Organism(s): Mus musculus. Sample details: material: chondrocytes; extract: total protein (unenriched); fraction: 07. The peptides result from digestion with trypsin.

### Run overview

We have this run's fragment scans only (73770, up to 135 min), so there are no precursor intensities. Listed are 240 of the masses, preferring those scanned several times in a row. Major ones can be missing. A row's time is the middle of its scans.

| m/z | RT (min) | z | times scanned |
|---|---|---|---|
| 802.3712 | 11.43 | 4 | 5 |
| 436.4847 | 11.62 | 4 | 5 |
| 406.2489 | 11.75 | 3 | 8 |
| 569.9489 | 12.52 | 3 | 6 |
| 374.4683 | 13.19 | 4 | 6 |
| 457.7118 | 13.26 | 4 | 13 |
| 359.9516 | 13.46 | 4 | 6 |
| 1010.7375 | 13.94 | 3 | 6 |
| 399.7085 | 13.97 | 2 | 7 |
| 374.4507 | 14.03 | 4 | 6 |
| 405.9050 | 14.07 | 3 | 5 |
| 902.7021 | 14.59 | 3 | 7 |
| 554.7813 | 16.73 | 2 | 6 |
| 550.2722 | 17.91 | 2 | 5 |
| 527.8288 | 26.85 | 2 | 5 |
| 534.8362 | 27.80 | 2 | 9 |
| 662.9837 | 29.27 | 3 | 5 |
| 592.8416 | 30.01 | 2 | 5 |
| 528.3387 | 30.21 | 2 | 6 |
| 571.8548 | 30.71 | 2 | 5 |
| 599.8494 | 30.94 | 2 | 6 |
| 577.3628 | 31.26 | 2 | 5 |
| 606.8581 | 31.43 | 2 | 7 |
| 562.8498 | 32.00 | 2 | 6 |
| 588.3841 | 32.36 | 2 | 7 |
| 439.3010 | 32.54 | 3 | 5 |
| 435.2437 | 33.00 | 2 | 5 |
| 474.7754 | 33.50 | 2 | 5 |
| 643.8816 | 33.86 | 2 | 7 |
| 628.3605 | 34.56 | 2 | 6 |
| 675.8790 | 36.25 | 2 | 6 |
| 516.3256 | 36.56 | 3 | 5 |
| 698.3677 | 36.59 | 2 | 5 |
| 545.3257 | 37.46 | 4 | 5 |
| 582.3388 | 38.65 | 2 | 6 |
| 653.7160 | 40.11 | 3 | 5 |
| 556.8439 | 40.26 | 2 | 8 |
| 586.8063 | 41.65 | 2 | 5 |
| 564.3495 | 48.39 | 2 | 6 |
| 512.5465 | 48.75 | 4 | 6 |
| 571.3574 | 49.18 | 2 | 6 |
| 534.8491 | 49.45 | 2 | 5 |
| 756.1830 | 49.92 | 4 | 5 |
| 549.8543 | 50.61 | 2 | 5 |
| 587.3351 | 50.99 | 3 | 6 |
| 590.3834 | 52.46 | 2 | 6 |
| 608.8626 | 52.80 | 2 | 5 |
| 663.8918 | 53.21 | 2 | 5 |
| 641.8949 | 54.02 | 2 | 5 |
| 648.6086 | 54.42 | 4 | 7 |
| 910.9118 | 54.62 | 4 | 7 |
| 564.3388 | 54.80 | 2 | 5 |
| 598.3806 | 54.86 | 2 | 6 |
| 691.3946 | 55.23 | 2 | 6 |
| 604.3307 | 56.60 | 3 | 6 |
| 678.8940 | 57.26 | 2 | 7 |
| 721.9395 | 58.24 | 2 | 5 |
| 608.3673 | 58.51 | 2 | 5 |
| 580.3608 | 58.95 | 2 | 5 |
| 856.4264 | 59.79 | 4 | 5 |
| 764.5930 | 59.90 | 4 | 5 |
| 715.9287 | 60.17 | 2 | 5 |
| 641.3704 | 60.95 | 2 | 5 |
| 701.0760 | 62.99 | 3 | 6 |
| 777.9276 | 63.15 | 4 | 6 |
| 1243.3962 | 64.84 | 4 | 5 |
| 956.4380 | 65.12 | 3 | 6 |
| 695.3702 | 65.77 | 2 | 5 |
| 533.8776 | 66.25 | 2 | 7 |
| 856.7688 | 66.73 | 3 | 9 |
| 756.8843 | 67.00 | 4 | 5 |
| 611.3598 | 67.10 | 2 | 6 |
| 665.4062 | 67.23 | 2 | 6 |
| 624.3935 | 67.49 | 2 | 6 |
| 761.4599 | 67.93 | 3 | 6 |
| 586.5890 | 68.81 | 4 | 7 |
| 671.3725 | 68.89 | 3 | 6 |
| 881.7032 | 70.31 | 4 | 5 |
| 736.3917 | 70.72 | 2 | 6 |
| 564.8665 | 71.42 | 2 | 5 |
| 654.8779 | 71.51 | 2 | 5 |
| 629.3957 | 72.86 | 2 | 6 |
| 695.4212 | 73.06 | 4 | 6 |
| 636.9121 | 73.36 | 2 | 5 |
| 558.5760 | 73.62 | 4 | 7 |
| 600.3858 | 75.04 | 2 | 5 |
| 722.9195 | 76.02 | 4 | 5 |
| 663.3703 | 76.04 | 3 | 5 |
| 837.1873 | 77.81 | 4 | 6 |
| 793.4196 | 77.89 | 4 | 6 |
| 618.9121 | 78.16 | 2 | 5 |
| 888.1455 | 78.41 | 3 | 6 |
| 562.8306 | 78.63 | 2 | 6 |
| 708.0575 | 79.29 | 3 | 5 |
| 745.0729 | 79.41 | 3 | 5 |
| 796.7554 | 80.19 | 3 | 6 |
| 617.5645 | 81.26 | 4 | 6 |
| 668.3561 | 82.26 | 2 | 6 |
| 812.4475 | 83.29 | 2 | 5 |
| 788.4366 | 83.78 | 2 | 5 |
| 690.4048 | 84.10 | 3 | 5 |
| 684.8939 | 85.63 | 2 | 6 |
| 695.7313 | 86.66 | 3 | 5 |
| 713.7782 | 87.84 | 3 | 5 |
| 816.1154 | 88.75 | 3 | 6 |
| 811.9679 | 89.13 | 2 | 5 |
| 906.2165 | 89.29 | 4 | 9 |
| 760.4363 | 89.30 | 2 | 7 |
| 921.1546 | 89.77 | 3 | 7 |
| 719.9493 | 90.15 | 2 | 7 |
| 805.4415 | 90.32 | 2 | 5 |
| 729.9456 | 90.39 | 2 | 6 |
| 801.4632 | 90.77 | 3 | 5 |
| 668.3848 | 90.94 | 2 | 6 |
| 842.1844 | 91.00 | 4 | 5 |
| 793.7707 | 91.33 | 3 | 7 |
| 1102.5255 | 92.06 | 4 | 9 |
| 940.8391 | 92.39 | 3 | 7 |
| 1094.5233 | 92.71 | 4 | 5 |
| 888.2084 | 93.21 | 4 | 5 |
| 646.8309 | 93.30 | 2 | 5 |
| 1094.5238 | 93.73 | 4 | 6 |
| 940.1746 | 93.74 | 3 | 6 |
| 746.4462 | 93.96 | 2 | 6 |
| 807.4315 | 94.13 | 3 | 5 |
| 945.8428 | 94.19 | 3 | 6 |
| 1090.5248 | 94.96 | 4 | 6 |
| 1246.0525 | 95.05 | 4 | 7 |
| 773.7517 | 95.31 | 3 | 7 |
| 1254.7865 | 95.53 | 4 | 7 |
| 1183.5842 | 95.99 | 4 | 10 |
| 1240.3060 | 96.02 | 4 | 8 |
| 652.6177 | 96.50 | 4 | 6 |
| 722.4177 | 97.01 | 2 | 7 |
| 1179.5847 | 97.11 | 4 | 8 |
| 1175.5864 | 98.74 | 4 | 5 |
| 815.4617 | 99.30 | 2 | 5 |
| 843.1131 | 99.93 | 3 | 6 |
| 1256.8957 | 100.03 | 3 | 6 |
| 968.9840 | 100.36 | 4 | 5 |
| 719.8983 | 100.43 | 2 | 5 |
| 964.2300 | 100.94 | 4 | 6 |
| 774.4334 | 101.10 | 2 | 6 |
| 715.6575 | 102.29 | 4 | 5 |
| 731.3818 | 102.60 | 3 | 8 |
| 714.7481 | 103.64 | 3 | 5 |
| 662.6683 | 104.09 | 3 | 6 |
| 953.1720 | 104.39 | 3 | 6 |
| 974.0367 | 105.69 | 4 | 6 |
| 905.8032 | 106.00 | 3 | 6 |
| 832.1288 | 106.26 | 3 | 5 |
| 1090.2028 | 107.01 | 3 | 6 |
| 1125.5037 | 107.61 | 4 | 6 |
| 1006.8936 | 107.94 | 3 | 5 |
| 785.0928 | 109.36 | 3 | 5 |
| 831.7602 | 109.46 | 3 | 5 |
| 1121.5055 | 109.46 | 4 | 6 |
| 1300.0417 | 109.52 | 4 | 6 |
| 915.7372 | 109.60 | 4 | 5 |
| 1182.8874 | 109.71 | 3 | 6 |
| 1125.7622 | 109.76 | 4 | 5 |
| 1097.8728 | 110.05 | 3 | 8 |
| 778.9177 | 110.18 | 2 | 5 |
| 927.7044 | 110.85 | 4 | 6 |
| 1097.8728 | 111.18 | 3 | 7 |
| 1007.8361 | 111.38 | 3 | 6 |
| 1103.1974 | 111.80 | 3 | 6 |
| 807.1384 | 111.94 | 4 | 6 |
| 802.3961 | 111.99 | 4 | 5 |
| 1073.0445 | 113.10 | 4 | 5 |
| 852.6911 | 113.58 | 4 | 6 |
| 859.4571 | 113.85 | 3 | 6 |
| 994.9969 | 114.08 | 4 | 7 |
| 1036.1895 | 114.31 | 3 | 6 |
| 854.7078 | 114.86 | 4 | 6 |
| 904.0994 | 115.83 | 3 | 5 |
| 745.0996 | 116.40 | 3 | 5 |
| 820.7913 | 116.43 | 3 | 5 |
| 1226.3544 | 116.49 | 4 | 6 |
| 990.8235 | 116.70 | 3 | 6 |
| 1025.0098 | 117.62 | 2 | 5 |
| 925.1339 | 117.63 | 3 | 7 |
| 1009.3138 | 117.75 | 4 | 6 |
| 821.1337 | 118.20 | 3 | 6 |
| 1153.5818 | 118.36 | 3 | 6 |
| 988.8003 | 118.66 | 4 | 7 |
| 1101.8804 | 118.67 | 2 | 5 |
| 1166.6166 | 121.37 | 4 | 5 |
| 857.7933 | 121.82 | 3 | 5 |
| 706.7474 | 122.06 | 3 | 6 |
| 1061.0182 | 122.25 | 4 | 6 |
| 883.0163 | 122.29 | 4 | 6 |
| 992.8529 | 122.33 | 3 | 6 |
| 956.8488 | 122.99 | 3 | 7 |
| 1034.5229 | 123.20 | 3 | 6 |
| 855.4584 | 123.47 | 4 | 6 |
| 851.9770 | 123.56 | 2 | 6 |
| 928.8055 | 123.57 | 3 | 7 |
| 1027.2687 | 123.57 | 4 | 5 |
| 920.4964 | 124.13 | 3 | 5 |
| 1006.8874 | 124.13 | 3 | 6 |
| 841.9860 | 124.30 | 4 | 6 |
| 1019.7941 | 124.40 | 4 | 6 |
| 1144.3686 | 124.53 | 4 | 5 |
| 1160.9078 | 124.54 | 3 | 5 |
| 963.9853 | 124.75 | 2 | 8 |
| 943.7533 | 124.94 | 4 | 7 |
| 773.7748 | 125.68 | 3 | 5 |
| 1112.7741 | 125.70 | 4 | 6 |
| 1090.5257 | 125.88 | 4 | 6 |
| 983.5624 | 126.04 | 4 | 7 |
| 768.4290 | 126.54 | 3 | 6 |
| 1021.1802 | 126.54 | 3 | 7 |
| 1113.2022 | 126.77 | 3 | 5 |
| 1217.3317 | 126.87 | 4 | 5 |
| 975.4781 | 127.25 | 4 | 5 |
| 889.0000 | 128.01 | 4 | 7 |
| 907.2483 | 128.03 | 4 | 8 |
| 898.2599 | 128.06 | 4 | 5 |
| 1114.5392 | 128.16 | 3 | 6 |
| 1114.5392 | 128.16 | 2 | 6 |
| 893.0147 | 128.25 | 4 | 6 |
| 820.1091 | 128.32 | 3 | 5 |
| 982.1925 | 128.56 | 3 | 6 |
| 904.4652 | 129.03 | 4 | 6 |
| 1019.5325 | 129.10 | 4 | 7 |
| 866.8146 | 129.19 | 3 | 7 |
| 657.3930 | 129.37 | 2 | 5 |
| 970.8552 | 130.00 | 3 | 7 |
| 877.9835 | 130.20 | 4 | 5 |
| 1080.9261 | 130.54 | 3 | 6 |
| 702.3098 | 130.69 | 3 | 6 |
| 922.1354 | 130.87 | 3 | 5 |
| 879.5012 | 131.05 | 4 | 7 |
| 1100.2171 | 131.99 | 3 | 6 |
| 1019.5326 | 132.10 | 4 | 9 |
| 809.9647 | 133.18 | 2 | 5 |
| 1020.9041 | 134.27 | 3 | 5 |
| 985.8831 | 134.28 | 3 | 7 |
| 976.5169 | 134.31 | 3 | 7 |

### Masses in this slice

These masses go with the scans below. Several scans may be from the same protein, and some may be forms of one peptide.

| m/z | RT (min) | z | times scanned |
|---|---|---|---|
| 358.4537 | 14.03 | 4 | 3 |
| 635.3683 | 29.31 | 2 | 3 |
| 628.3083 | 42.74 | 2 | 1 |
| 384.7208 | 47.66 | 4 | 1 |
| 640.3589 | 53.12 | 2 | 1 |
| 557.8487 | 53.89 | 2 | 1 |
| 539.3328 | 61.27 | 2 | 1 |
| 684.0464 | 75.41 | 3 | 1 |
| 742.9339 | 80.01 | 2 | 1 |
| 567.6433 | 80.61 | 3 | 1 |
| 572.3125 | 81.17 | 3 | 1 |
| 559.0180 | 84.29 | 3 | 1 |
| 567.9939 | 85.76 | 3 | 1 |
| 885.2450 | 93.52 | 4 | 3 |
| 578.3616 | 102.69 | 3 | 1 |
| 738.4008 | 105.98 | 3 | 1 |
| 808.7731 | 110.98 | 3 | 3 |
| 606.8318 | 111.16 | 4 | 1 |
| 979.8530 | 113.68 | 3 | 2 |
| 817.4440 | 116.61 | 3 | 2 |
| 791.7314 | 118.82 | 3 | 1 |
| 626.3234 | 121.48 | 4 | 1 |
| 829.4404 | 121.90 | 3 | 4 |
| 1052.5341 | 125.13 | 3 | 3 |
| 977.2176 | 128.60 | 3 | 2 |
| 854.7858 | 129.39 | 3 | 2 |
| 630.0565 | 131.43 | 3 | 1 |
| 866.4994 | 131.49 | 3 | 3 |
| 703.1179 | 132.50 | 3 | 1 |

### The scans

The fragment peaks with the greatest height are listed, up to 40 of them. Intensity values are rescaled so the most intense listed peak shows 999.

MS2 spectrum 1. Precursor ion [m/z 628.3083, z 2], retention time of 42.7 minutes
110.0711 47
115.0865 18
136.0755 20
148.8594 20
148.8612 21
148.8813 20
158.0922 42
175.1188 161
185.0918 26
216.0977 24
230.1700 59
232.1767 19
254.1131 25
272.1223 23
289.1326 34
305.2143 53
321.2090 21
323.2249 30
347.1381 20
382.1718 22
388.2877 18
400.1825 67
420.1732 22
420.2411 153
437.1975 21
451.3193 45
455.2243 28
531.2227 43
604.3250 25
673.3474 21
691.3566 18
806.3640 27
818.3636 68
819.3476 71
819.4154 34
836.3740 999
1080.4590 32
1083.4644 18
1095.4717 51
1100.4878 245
Call: [TMTpro]-DPSSQMMR (confident)
From: ATP-dependent RNA helicase DDX54 (Ddx54, Q8K4L0)
Peak identities:
836.3740	y7
175.1188	y1
420.2411	b1
819.3476	y7-17
818.3636	y7-18
400.1825	PSSQ internal
305.2143	cleaved tag
531.2227	PSSQM internal
158.0922	y1-17
289.1326	y2-17
819.4154	b5
185.0918	PS internal
604.3250	b3
254.1131	PSS-18 internal
216.0977	SQ internal
272.1223	PSS internal
420.1732	y3-17
437.1975	y3
673.3474	b4-18
347.1381	SQM internal
691.3566	b4

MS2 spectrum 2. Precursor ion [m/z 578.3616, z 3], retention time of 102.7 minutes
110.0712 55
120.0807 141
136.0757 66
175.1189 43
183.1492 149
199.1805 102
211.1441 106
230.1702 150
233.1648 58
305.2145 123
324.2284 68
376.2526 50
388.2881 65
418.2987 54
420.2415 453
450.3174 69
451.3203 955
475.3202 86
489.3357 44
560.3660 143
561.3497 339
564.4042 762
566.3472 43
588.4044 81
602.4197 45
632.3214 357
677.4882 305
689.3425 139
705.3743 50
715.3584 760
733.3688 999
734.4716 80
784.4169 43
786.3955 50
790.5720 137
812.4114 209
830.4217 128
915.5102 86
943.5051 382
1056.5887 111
Call: [TMTpro]-DPDTPILIIK[TMTpro] (confident)
From: Advillin (Avil, O88398)
Peak identities:
733.3688	b4
451.3203	y1
564.4042	y2
715.3584	b4-18
420.2415	b1
943.5051	b6
632.3214	b3
677.4882	y3
812.4114	b5-18
183.1492	PI-28 internal
790.5720	y4
830.4217	b5
305.2145	cleaved tag
1056.5887	b7
211.1441	PI internal
915.5102	a6
324.2284	PIL internal
705.3743	a4

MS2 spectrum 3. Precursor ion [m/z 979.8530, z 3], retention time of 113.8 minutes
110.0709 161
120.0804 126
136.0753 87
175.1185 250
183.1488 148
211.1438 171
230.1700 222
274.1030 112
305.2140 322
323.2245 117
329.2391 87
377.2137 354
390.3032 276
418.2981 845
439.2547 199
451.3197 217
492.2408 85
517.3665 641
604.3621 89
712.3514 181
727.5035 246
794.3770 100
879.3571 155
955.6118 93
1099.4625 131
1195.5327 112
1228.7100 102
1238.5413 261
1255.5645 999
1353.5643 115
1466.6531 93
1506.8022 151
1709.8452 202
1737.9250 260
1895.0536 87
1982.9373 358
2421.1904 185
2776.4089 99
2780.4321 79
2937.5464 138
Call: [TMTpro]-LVPLLDTGDIIIDGGNSEYRDTTR (fairly confident)
From: 6-phosphogluconate dehydrogenase, decarboxylating (Pgd, Q9DCD0)
Peak identities:
1255.5645	y11
418.2981	b1
517.3665	b2
1982.9373	y18
377.2137	y3
305.2140	cleaved tag
390.3032	a1
1238.5413	y11-17
175.1185	y1
727.5035	b4
1709.8452	y15
439.2547	PLLD internal
2421.1904	y22
211.1438	PL internal
183.1488	PL-28 internal
2937.5464	prec
1353.5643	y12-17
274.1030	DTG internal
1228.7100	b9
794.3770	y6-17
955.6118	b6
1466.6531	y13-17
136.0753	imm(Y)
492.2408	y4

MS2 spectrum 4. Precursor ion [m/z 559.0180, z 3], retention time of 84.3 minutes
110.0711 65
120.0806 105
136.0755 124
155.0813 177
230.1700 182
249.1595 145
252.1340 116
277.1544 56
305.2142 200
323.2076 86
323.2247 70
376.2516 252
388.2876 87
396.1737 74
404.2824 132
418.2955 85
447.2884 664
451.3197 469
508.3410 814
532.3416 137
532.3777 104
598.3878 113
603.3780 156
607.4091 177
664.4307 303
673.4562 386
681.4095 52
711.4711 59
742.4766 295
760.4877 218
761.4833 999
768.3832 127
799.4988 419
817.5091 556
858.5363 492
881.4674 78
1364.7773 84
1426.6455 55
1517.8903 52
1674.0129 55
Call: [TMTpro]-AALLSGPPGVGK[TMTpro] (confident)
From: Replication factor C subunit 1 (Rfc1, P35601)
Peak identities:
761.4833	y5
508.3410	y2
447.2884	b2
817.5091	b6
858.5363	y6
451.3197	y1
799.4988	b6-18
673.4562	b4
664.4307	y4
742.4766	b5-18
376.2516	b1
760.4877	b5
305.2142	cleaved tag
155.0813	GP internal
607.4091	y3
252.1340	GPP internal
532.3777	a3

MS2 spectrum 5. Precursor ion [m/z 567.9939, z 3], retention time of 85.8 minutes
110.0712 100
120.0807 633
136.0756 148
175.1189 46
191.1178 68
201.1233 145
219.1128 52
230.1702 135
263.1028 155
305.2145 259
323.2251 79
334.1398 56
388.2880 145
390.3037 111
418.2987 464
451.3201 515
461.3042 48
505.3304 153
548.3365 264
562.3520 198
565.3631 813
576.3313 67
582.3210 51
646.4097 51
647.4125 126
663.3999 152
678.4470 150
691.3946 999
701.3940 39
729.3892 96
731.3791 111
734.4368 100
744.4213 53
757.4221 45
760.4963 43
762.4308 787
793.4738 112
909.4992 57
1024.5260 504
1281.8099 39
Call: [TMTpro]-LSGEAFDINK[TMTpro] (confident)
From: Gem-associated protein 5 (Gemin5, Q8BX17)
Peak identities:
691.3946	b4
565.3631	y2
762.4308	b5
120.0807	imm(F)
451.3201	y1
1024.5260	b7
418.2987	b1
548.3365	y2-17
305.2145	cleaved tag
562.3520	b3
263.1028	FD internal
505.3304	b2
663.3999	a4
678.4470	y3
793.4738	y4
390.3037	a1
734.4368	a5
191.1178	AF-28 internal
909.4992	b6
334.1398	AFD internal
744.4213	b5-18
219.1128	AF internal

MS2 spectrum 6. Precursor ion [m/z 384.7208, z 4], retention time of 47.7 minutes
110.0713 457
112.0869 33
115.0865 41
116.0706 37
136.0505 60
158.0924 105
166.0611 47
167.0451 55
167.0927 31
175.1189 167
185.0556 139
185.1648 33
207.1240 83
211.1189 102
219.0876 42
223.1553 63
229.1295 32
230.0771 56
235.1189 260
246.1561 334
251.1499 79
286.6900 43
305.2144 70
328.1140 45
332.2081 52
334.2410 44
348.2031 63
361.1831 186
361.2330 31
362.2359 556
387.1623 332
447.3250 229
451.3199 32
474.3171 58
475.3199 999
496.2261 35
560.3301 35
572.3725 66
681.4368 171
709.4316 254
Call: [TMTpro]-GIPHLVTH[Oxidation]DAR (leaning)
From: Small ribosomal subunit protein eS4 (Rps4x, P62702), if the peptide is right
Peak identities:
475.3199	b2
362.2359	b1
110.0713	imm(H)
246.1561	y2
235.1189	PH internal
709.4316	b4
447.3250	a2
361.1831	y3
681.4368	a4
175.1189	y1
158.0924	y1-17
207.1240	PH-28 internal
251.1499	HL internal
305.2144	cleaved tag
572.3725	b3
223.1553	HL-28 internal
348.2031	IPH internal
334.2410	a1
496.2261	y4-18
112.0869	imm(R-17)
229.1295	y2-17

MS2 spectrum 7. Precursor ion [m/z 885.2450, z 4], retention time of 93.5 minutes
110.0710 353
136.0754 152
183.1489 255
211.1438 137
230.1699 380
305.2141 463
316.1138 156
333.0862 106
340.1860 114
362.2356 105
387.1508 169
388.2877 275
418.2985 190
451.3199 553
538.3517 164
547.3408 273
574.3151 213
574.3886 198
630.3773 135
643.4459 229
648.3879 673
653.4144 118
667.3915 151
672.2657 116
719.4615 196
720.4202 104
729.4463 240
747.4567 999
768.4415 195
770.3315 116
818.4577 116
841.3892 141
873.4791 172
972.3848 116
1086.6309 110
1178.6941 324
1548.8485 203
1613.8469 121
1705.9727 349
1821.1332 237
Call: not identified

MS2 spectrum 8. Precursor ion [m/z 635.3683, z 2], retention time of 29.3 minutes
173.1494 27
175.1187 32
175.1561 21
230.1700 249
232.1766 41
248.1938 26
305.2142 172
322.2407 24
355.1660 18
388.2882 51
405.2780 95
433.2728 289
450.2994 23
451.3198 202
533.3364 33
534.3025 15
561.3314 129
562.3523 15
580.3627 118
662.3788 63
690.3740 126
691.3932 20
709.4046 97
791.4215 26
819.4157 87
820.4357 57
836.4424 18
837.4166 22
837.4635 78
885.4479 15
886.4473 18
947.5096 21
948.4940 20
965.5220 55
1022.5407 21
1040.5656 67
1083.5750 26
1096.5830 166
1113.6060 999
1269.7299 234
Call: unknown

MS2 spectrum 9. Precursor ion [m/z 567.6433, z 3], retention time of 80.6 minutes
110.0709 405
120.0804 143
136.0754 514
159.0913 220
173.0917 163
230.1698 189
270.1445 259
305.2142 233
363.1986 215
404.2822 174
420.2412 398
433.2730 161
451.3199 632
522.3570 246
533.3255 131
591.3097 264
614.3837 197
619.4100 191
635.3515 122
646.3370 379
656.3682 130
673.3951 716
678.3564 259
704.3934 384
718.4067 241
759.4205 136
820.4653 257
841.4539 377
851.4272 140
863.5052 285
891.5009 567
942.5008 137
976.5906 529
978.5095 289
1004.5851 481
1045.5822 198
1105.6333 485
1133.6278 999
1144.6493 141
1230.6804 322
Call: [TMTpro]-DPEITHLIDSTR (confident)
From: Carboxypeptidase M (Cpm, Q80V42)
Peak identities:
110.0709	imm(H)
420.2412	b1
704.3934	y6
646.3370	b3
841.4539	y7
591.3097	y5
305.2142	cleaved tag
363.1986	y3
942.5008	y8
759.4205	b4

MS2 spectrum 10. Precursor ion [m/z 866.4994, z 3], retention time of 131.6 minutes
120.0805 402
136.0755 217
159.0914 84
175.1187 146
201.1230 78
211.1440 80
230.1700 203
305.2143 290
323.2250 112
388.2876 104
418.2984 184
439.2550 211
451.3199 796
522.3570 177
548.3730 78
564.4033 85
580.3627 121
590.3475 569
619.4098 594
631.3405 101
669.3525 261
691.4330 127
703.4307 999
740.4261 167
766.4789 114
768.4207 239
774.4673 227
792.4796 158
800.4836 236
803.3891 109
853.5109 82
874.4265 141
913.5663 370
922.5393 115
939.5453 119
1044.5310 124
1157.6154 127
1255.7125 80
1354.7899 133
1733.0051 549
Call: [TMTpro]-GLDIPLLDNVINYSFPAK[TMTpro] (confident)
From: ATP-dependent RNA helicase DDX54 (Ddx54, Q8K4L0)
Peak identities:
703.4307	b4
451.3199	y1
619.4098	y3
590.3475	b3
120.0805	imm(F)
913.5663	b6
305.2143	cleaved tag
800.4836	b5
136.0755	imm(Y)
439.2550	LDIP internal
522.3570	y2
1354.7899	b10
766.4789	y4
853.5109	y5
211.1440	IP internal
1255.7125	b9

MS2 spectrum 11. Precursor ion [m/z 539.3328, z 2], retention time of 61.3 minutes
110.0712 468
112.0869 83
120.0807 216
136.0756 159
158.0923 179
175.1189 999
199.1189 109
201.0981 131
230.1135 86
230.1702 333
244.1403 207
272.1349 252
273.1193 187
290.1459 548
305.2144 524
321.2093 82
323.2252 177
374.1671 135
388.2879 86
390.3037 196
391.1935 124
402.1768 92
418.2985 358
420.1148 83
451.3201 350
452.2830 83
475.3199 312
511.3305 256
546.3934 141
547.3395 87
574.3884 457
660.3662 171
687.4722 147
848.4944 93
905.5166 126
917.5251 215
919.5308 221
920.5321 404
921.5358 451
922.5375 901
Call: [TMTpro]-IGVITN[Deamidated]R (confident)
From: Small ribosomal subunit protein eS4 (Rps4x, P62702)
Peak identities:
175.1189	y1
290.1459	y2
305.2144	cleaved tag
574.3884	b3
418.2985	b1
475.3199	b2
272.1349	y2-18
390.3037	a1
273.1193	y2-17
158.0923	y1-17
660.3662	y6
687.4722	b4
546.3934	a3
374.1671	y3-17
391.1935	y3
112.0869	imm(R-17)

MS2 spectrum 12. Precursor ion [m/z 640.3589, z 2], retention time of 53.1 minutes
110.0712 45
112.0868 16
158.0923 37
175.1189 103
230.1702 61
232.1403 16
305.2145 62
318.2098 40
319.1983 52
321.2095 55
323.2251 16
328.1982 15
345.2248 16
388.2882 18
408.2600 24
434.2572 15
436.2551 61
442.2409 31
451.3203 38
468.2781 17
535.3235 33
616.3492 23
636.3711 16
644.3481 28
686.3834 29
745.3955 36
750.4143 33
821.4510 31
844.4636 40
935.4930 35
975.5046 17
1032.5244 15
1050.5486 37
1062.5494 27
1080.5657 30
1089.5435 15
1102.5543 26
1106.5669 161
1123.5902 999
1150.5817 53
Call: [TMTpro]-MVTGGANLGR (confident)
From: Small ribosomal subunit protein eS4 (Rps4x, P62702)
Peak identities:
175.1189	y1
305.2145	cleaved tag
436.2551	b1
844.4636	y9
158.0923	y1-17
745.3955	y8
935.4930	b7
750.4143	b5
535.3235	b2
442.2409	y4-17
821.4510	b6
644.3481	y7
408.2600	a1
112.0868	imm(R-17)
232.1403	y2
345.2248	y3
636.3711	b3
328.1982	y3-17

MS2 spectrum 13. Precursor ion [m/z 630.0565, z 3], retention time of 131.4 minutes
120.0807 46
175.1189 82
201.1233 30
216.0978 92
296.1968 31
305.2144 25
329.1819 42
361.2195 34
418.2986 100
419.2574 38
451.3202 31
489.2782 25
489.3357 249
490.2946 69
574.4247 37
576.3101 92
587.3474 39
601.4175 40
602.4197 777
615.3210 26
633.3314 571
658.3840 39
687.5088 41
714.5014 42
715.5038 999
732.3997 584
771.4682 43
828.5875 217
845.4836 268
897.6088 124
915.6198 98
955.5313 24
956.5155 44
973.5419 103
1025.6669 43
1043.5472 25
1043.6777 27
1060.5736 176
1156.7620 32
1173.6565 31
Call: [TMTpro]-LALLLSQLVGSQSVR (confident)
From: Nuclear pore complex protein Nup98-Nup96 (Nup98, Q6PFD9)
Peak identities:
715.5038	b4
602.4197	b3
732.3997	y7
633.3314	y6
845.4836	y8
489.3357	b2
828.5875	b5
1060.5736	y10
897.6088	b6-18
973.5419	y9
418.2986	b1
915.6198	b6
216.0978	SQ internal
576.3101	y5
175.1189	y1
956.5155	y9-17
1025.6669	b7-18
329.1819	LSQ internal
687.5088	a4
574.4247	a3
361.2195	y3
1156.7620	b8
1173.6565	y11
201.1233	LS internal
1043.6777	b7
615.3210	y6-18
489.2782	y4
1043.5472	y10-17
305.2144	cleaved tag
955.5313	y9-18

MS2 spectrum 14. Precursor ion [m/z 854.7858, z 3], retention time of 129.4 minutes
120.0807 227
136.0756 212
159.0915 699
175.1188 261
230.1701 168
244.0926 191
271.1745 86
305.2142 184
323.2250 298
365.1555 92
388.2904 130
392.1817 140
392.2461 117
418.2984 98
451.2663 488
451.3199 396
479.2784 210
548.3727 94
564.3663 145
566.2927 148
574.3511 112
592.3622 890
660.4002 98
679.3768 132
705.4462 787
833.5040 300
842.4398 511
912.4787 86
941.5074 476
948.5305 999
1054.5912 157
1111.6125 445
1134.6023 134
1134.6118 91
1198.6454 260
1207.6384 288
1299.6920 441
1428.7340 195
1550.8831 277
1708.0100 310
Call: [TMTpro]-SSLIQDWETSGLVYLDYIR (confident)
From: Nuclear pore complex protein Nup98-Nup96 (Nup98, Q6PFD9)
Peak identities:
948.5305	b6
592.3622	b3
705.4462	b4
159.0915	imm(W)
842.4398	y6
451.2663	y3
941.5074	y7
1111.6125	y9
1299.6920	y11
833.5040	b5
175.1188	y1
1198.6454	y10
136.0756	imm(Y)
479.2784	b2
1428.7340	y12
244.0926	QD internal
305.2142	cleaved tag
1054.5912	y8
566.2927	y4
564.3663	a3
392.1817	YLD internal
679.3768	y5
392.2461	b1
574.3511	b3-18
1134.6118	b7
271.1745	y2-17

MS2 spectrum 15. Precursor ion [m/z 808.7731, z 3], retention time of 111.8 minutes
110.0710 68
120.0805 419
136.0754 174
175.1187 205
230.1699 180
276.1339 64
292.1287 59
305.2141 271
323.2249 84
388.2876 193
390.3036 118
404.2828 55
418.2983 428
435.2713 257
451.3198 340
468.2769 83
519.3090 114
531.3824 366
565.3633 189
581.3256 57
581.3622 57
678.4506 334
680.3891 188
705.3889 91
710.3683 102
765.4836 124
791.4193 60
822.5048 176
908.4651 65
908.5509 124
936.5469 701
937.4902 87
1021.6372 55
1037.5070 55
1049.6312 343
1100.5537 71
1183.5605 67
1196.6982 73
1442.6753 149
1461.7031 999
Call: [TMTpro]-IIFSGNLFQYQEDNK[TMTpro] (confident)
From: Protein Niban 2 (Niban2, Q8R1F1)
Peak identities:
936.5469	b6
418.2983	b1
120.0805	imm(F)
531.3824	b2
1049.6312	b7
451.3198	y1
678.4506	b3
305.2141	cleaved tag
565.3633	y2
680.3891	y3
822.5048	b5
136.0754	imm(Y)
765.4836	b4
908.5509	a6
390.3036	a1
937.4902	y5
1196.6982	b8
1100.5537	y6
276.1339	FQ internal
791.4193	y4-18
292.1287	QY internal
1021.6372	a7
Likely co-fragmented peptide: [TMTpro]-FEELNMDLFR, 2+, precursor 809.42. Ions: y1 175.1187, y3 435.2713, b2 581.3256, b3 710.3683, y7 908.4651, y8 1037.5070, b7 1183.5605

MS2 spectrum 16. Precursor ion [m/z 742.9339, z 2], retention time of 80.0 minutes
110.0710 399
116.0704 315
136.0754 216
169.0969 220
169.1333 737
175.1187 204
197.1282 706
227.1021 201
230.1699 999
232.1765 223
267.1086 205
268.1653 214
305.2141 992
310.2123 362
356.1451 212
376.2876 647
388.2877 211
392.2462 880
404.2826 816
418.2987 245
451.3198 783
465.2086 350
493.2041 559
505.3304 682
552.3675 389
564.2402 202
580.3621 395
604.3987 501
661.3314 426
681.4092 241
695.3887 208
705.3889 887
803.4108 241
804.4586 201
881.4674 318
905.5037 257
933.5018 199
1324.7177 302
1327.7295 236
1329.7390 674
Call: [TMTpro]-SIVWDEK[TMTpro] (fairly confident)
Peak identities:
305.2141	cleaved tag
392.2462	b1
451.3198	y1
505.3304	b2
604.3987	b3
580.3621	y2
881.4674	y4
905.5037	b5
695.3887	y3
Likely co-fragmented peptide: [TMTpro]-VWDVETK[TMTpro], 2+, precursor 742.93. Ions: y2 552.3675, y3 681.4092, b3 705.3889, b4 804.4586, b5 933.5018

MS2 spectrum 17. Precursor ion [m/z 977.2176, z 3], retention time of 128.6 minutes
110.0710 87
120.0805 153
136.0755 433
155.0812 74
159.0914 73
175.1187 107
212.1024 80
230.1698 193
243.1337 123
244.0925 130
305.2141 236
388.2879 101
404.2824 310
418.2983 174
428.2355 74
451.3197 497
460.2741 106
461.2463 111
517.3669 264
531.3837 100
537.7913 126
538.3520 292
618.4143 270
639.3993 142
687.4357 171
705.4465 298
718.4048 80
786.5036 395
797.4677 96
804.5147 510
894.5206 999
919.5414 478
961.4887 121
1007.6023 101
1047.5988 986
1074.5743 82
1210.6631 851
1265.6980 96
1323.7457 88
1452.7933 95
Call: [TMTpro]-VLTSVDQYLELVGNSLPGTTSK[TMTpro] (confident)
From: Protein Niban 2 (Niban2, Q8R1F1)
Peak identities:
894.5206	y6
1047.5988	b7
1210.6631	b8
804.5147	b5
451.3197	y1
919.5414	b6
136.0755	imm(Y)
786.5036	b5-18
404.2824	b1
705.4465	b4
538.3520	y2
618.4143	b3
517.3669	b2
305.2141	cleaved tag
687.4357	b4-18
639.3993	y3
244.0925	DQ internal
243.1337	LE internal
1007.6023	y7
1265.6980	y10
797.4677	y5
1452.7933	b10
1323.7457	b9
155.0812	PG internal

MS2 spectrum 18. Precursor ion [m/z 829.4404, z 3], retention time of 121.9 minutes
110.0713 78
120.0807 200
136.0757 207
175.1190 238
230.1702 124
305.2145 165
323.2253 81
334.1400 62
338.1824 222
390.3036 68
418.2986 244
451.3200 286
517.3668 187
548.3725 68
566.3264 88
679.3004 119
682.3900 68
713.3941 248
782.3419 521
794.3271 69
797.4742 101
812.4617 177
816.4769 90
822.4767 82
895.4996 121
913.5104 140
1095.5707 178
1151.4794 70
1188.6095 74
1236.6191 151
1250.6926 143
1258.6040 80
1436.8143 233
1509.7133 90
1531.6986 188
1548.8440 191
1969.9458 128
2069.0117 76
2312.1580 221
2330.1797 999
Call: [TMTpro]-LVPLLDTGDIIIDGGNSEYR with a sodium ion in place of a proton (+21.982 Da); the site is not settled (tentative)
From: 6-phosphogluconate dehydrogenase, decarboxylating (Pgd, Q9DCD0), if the peptide is right
Peak identities:
782.3419	y7
418.2986	b1
175.1190	y1
338.1824	y2
136.0757	imm(Y)
1531.6986	y14
517.3668	b2
305.2145	cleaved tag
1236.6191	y11
1250.6926	b9
1969.9458	y18
2069.0117	y19
390.3036	a1

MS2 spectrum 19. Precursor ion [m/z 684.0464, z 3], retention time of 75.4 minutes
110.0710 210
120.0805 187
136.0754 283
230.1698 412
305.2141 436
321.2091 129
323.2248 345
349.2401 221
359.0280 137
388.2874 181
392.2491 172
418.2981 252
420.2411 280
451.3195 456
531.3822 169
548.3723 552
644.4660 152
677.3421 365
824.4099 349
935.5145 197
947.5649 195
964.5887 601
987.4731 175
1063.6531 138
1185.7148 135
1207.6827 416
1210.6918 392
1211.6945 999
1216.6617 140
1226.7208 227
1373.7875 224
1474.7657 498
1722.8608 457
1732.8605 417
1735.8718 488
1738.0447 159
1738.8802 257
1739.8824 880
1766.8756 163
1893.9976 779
Call: [TMTpro]-DQEFYVPYRPK[TMTpro] (confident)
From: ATP-dependent RNA helicase DDX54 (Ddx54, Q8K4L0)
Peak identities:
964.5887	y5
548.3723	y2
451.3195	y1
305.2141	cleaved tag
677.3421	b3
824.4099	b4
136.0754	imm(Y)
420.2411	b1
1226.7208	y7
1373.7875	y8
947.5649	y5-17
120.0805	imm(F)
987.4731	b5
392.2491	a1
1063.6531	y6

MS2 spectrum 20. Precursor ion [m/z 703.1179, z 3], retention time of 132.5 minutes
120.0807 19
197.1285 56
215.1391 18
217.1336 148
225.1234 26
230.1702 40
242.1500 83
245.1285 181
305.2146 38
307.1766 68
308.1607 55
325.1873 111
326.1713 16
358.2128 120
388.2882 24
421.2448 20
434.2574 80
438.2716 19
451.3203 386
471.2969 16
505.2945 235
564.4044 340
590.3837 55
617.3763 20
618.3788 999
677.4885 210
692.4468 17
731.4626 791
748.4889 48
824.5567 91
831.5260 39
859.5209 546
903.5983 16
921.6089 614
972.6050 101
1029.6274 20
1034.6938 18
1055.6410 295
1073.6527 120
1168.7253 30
Call: [TMTpro]-EALLQITIPFLLK[TMTpro] (confident)
From: Protein Niban 2 (Niban2, Q8R1F1)
Peak identities:
618.3788	b3
731.4626	b4
921.6089	y5
859.5209	b5
451.3203	y1
564.4044	y2
1055.6410	b7-18
505.2945	b2
677.4885	y3
245.1285	PF internal
217.1336	PF-28 internal
358.2128	IPF internal
1073.6527	b7
972.6050	b6
824.5567	y4
242.1500	LQ internal
434.2574	b1
197.1285	IT-18 internal
590.3837	a3
831.5260	a5
305.2146	cleaved tag
1168.7253	b8-18
120.0807	imm(F)
1034.6938	y6
215.1391	IT internal
471.2969	IPFL internal

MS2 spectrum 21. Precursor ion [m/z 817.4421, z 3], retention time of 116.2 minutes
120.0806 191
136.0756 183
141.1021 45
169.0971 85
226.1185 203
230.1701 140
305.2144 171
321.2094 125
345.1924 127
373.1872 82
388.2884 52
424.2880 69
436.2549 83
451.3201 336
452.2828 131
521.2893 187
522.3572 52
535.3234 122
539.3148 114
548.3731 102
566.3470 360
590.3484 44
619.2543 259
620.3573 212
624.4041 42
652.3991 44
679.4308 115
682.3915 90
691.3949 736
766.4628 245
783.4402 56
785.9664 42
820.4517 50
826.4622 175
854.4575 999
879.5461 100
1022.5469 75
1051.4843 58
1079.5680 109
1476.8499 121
Call: [TMTpro]-TDVAYPAGFMDVISIDK[TMTpro] (confident)
From: a variant or close relative of Small ribosomal subunit protein eS4 (Rps4x, P62702)
Peak identities:
854.4575	b5
691.3949	b4
566.3470	y2
451.3201	y1
619.2543	PAGFMD internal
766.4628	y4
620.3573	b3
226.1185	PAG internal
120.0806	imm(F)
521.2893	b2
136.0756	imm(Y)
826.4622	a5
305.2144	cleaved tag
679.4308	y3
1079.5680	b8
879.5461	y5
169.0971	PA internal
373.1872	PAGF internal
1022.5469	b7
141.1021	PA-28 internal

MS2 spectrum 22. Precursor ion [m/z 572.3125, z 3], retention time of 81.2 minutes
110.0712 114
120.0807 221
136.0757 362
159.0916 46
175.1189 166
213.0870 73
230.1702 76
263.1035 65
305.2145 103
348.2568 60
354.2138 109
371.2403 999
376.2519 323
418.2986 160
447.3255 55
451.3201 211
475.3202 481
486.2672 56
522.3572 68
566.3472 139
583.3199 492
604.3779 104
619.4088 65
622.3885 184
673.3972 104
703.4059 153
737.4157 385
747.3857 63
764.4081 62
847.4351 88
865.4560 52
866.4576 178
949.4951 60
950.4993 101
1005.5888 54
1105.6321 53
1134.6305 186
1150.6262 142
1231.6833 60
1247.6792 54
Call: [TMTpro]-LWC[Carbamidomethyl]TFHDK[TMTpro] (confident)
From: Aldo-keto reductase family 1 member B1 (Akr1b1, P45376)
Peak identities:
120.0807	imm(F)
451.3201	y1
418.2986	b1
703.4059	y3
566.3472	y2
110.0712	imm(H)
604.3779	b2
305.2145	cleaved tag
764.4081	b3
865.4560	b4
159.0916	imm(W)

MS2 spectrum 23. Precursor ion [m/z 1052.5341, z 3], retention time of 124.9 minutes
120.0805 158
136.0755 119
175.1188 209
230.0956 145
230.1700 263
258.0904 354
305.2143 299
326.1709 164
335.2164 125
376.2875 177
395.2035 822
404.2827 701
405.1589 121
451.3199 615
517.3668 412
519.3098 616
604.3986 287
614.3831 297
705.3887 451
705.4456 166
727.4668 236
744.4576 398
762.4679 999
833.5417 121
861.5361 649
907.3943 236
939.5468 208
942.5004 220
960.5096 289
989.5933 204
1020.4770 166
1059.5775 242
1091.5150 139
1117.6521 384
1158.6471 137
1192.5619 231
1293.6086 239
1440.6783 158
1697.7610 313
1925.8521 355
Call: [TMTpro]-VISTGVQAGIPMPC[Carbamidomethyl]FTTALSFYDGYR (confident)
From: 6-phosphogluconate dehydrogenase, decarboxylating (Pgd, Q9DCD0)
Peak identities:
762.4679	b5
395.2035	y3
404.2827	b1
861.5361	b6
517.3668	b2
744.4576	b5-18
1117.6521	b9
1925.8521	y16
258.0904	PC[Carbamidomethyl] internal
1697.7610	y14
305.2143	cleaved tag
604.3986	b3
1293.6086	y11
907.3943	y7
1192.5619	y10
175.1188	y1
989.5933	b7
376.2875	a1
705.4456	b4
1020.4770	y8
120.0805	imm(F)
1440.6783	y12
230.0956	PC[Carbamidomethyl]-28 internal
1091.5150	y9
405.1589	PC[Carbamidomethyl]F internal
833.5417	a6
136.0755	imm(Y)

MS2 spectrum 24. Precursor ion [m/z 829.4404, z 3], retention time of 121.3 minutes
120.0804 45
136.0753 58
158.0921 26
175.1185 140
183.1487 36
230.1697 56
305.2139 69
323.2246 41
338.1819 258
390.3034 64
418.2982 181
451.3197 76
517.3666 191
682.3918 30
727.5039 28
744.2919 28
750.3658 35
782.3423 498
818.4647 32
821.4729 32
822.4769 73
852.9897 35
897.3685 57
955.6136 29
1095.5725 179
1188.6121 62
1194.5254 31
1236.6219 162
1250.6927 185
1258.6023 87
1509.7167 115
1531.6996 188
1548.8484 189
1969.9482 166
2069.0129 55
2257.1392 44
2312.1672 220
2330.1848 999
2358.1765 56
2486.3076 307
Call: [TMTpro]-LVPLLDTGDIIIDGGNSEYR and a sodium ion in place of a proton (+21.982 Da), position not fixed by the fragments (tentative)
From: 6-phosphogluconate dehydrogenase, decarboxylating (Pgd, Q9DCD0), if the peptide is right
Peak identities:
782.3423	y7
2486.3076	prec
338.1819	y2
517.3666	b2
1531.6996	y14
1250.6927	b9
418.2982	b1
1969.9482	y18
1236.6219	y11
175.1185	y1
305.2139	cleaved tag
390.3034	a1
136.0753	imm(Y)
897.3685	y8
2069.0129	y19
955.6136	b6
727.5039	b4
158.0921	y1-17

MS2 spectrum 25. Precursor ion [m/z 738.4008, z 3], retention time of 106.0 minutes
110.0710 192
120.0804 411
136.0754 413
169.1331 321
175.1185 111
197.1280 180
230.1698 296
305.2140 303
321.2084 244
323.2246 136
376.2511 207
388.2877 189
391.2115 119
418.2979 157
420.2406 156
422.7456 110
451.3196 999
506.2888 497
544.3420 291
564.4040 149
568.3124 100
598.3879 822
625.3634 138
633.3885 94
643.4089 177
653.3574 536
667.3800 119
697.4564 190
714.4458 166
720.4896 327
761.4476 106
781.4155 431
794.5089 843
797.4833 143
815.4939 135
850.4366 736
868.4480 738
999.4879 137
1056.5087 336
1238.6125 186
Call: [TMTpro]-SGGFQSMGLSYPVFK[TMTpro] (confident)
From: ATP-dependent RNA helicase DDX54 (Ddx54, Q8K4L0)
Peak identities:
451.3196	y1
794.5089	y4
598.3879	y2
868.4480	b6
850.4366	b6-18
653.3574	b4
506.2888	b3
781.4155	b5
136.0754	imm(Y)
120.0804	imm(F)
1056.5087	b8
169.1331	PV-28 internal
305.2140	cleaved tag
697.4564	y3
1238.6125	b10-18
197.1280	PV internal
625.3634	a4
999.4879	b7

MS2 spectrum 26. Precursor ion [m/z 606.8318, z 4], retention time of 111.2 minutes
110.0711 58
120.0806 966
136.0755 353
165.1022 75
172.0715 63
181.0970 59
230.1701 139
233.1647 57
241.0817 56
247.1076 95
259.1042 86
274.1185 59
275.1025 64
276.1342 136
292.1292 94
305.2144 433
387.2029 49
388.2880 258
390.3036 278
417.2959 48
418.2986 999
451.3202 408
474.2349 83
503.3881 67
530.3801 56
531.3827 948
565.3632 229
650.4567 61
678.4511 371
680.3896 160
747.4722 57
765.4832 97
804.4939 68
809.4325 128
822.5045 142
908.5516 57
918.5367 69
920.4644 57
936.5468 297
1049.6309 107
Same neutral mass as scan 15, at another charge. Recurring here: that scan's b3, b4, b5, b6, b7, y1, y2 and y3.
Call: [TMTpro]-IIFSGNLFQYQEDNK[TMTpro] (confident)
From: Protein Niban 2 (Niban2, Q8R1F1)
Peak identities:
418.2986	b1
120.0806	imm(F)
531.3827	b2
305.2144	cleaved tag
451.3202	y1
678.4511	b3
136.0755	imm(Y)
936.5468	b6
390.3036	a1
565.3632	y2
680.3896	y3
822.5045	b5
276.1342	FQ internal
809.4325	y4
1049.6309	b7
765.4832	b4
292.1292	QY internal
259.1042	SGN internal
474.2349	y13^4
918.5367	b6-18
804.4939	b5-18
503.3881	a2
172.0715	GN internal
650.4567	a3
908.5516	a6
920.4644	y5-17
747.4722	b4-18

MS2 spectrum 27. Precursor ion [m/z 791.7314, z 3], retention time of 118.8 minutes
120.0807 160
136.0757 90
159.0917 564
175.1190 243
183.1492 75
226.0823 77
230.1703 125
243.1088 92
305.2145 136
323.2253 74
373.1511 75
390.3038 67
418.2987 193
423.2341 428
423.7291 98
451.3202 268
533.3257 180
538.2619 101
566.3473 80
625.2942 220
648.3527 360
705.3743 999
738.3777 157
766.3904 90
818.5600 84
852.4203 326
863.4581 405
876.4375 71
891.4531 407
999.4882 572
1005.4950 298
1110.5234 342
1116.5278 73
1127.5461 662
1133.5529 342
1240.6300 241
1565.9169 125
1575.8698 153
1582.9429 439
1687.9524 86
Call: [TMTpro]-LDDGWNQIQFNLSDFTR (confident)
From: Cilia- and flagella-associated protein 20 (Cfap20, Q8BTU1)
Peak identities:
705.3743	b4
1127.5461	y9
999.4882	y8
159.0917	imm(W)
423.2341	y3
891.4531	b5
863.4581	a5
648.3527	b3
1110.5234	y9-17
1133.5529	b7
852.4203	y7
1005.4950	b6
175.1190	y1
1240.6300	y10
625.2942	y5
418.2987	b1
533.3257	b2
120.0807	imm(F)
738.3777	y6
305.2145	cleaved tag
538.2619	y4
243.1088	NQ internal
1116.5278	b7-17
390.3038	a1

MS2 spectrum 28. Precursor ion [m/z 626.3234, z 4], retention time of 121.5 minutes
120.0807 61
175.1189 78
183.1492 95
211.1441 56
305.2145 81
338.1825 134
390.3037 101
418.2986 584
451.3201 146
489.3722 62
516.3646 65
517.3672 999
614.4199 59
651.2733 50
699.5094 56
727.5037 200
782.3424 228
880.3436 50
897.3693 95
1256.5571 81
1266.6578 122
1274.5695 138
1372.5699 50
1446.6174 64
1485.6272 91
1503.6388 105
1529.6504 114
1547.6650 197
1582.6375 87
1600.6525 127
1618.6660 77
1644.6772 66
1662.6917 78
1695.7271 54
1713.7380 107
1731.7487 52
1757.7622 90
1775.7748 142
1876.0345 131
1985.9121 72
Compared with scan 3, the neutral mass is about 435.27 Da lighter. Shared peaks include scan 3's b1, b2, b4 and y1. Shifted by that mass: that scan's y18 to 1547.6650 (y14 here), y22 to 1985.9121 (y18 here).
Call: [TMTpro]-LVPLLDTGDIIIDGGNSEYR and a calcium ion in place of two protons (+37.947 Da), position not fixed by the fragments (fairly confident)
From: 6-phosphogluconate dehydrogenase, decarboxylating (Pgd, Q9DCD0)
Peak identities:
517.3672	b2
418.2986	b1
782.3424	y7
727.5037	b4
1547.6650	y14
1775.7748	y16
338.1825	y2
1266.6578	b9
1529.6504	y14-18
390.3037	a1
897.3693	y8
183.1492	PL-28 internal
1757.7622	y16-18
305.2145	cleaved tag
175.1189	y1
1662.6917	y15
1985.9121	y18
1644.6772	y15-18
1446.6174	y13
489.3722	a2
614.4199	b3
211.1441	PL internal
699.5094	a4
651.2733	y5-17
880.3436	y8-17
1372.5699	y12-17

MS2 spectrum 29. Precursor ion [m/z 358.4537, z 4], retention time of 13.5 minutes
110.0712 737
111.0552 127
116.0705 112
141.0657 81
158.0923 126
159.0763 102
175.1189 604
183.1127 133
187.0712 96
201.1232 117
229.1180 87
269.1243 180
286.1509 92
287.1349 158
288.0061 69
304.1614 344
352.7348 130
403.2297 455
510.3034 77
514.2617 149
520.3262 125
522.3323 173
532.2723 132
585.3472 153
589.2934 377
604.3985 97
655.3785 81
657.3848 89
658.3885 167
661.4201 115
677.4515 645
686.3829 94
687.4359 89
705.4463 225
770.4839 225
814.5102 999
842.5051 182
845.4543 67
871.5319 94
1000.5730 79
Call: [TMTpro]-VLSTHLDDAR (confident)
From: Protein Niban 2 (Niban2, Q8R1F1)
Peak identities:
814.5102	a5
110.0712	imm(H)
677.4515	a4
175.1189	y1
589.2934	y5
705.4463	b4
842.5051	b5
514.2617	y9^2
158.0923	y1-17
604.3985	b3
687.4359	b4-18

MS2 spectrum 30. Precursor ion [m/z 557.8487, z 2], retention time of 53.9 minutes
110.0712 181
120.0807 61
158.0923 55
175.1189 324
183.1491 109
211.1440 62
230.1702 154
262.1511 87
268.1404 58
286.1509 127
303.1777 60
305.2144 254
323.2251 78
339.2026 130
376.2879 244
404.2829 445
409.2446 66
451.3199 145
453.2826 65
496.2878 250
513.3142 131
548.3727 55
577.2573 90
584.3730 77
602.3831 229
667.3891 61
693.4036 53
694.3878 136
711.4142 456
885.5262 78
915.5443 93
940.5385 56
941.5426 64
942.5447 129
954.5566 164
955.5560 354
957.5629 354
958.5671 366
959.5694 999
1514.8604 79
Call: [TMTpro]-VPTPIQR (fairly confident)
From: ATP-dependent RNA helicase DDX54 (Ddx54, Q8K4L0)
Peak identities:
711.4142	y6
404.2829	b1
175.1189	y1
305.2144	cleaved tag
496.2878	y4-17
376.2879	a1
602.3831	b3
694.3878	y6-17
513.3142	y4
339.2026	PIQ internal
286.1509	y2-17
584.3730	b3-18
409.2446	PTPI internal
303.1777	y2
158.0923	y1-17
693.4036	y6-18

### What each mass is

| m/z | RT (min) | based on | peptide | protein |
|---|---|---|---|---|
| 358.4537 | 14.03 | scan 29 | [TMTpro]-VLSTHLDDAR | Niban2 |
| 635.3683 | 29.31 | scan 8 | not assigned | - |
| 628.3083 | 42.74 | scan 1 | [TMTpro]-DPSSQMMR | Ddx54 |
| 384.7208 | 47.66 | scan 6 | [TMTpro]-GIPHLVTH[Oxidation]DAR (uncertain) | Rps4x, if the peptide is right |
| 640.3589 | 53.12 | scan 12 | [TMTpro]-MVTGGANLGR | Rps4x |
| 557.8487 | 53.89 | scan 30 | [TMTpro]-VPTPIQR | Ddx54 |
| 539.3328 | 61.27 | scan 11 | [TMTpro]-IGVITN[Deamidated]R | Rps4x |
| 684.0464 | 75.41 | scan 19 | [TMTpro]-DQEFYVPYRPK[TMTpro] | Ddx54 |
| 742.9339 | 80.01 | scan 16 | [TMTpro]-SIVWDEK[TMTpro] | - |
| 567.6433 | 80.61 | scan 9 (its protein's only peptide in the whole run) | [TMTpro]-DPEITHLIDSTR | Cpm (rests on one peptide) |
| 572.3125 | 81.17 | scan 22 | [TMTpro]-LWC[Carbamidomethyl]TFHDK[TMTpro] | Akr1b1 |
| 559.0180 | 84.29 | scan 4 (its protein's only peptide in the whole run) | [TMTpro]-AALLSGPPGVGK[TMTpro] | Rfc1 (rests on one peptide) |
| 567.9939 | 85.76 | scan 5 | [TMTpro]-LSGEAFDINK[TMTpro] | Gemin5 |
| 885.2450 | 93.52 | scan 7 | not assigned | - |
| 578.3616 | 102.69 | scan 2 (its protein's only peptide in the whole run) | [TMTpro]-DPDTPILIIK[TMTpro] | Avil (rests on one peptide) |
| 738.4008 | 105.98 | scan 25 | [TMTpro]-SGGFQSMGLSYPVFK[TMTpro] | Ddx54 |
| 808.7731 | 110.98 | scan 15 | [TMTpro]-IIFSGNLFQYQEDNK[TMTpro] | Niban2 |
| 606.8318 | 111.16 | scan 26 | [TMTpro]-IIFSGNLFQYQEDNK[TMTpro] | Niban2 |
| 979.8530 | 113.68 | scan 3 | [TMTpro]-LVPLLDTGDIIIDGGNSEYRDTTR | Pgd |
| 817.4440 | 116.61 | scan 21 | [TMTpro]-TDVAYPAGFMDVISIDK[TMTpro] | a variant or close relative of Rps4x |
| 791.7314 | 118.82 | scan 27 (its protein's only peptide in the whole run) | [TMTpro]-LDDGWNQIQFNLSDFTR | Cfap20 (rests on one peptide) |
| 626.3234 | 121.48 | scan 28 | [TMTpro]-LVPLLDTGDIIIDGGNSEYR + a calcium ion in place of two protons (+37.947 Da) (site open) | Pgd |
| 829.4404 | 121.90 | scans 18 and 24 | [TMTpro]-LVPLLDTGDIIIDGGNSEYR + a sodium ion in place of a proton (+21.982 Da) (site open) (only a guess) | Pgd, if the peptide is right |
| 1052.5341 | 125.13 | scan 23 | [TMTpro]-VISTGVQAGIPMPC[Carbamidomethyl]FTTALSFYDGYR | Pgd |
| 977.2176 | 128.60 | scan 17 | [TMTpro]-VLTSVDQYLELVGNSLPGTTSK[TMTpro] | Niban2 |
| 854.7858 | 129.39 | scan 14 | [TMTpro]-SSLIQDWETSGLVYLDYIR | Nup98 |
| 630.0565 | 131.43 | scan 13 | [TMTpro]-LALLLSQLVGSQSVR | Nup98 |
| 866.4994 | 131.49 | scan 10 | [TMTpro]-GLDIPLLDNVINYSFPAK[TMTpro] | Ddx54 |
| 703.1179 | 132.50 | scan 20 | [TMTpro]-EALLQITIPFLLK[TMTpro] | Niban2 |

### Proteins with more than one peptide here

- Scans 1, 10, 19, 25 and 30: 5 peptides of ATP-dependent RNA helicase DDX54 (Ddx54, Q8K4L0). These scans cover residues 94-108, 117-123, 400-417, 585-592 and 669-679 of its 874 residues.
- Scans 3, 23 and 28: 3 peptides of 6-phosphogluconate dehydrogenase, decarboxylating (Pgd, Q9DCD0). These scans cover residues 88-111 and 409-434 of its 483 residues. Scans 18 and 24 may belong here too.
- Scans 11, 12 and 21: 3 peptides of Small ribosomal subunit protein eS4 (Rps4x, P62702) or of its close relatives. Scan 6 may belong here too.
- Scans 13 and 14: 2 peptides of Nuclear pore complex protein Nup98-Nup96 (Nup98, Q6PFD9). These scans cover residues 1357-1371 and 1679-1697 of its 1816 residues.
- Scans 15, 17, 20, 26 and 29: 4 peptides of Protein Niban 2 (Niban2, Q8R1F1). These scans cover residues 4-13, 69-83, 124-145 and 494-506 of its 749 residues.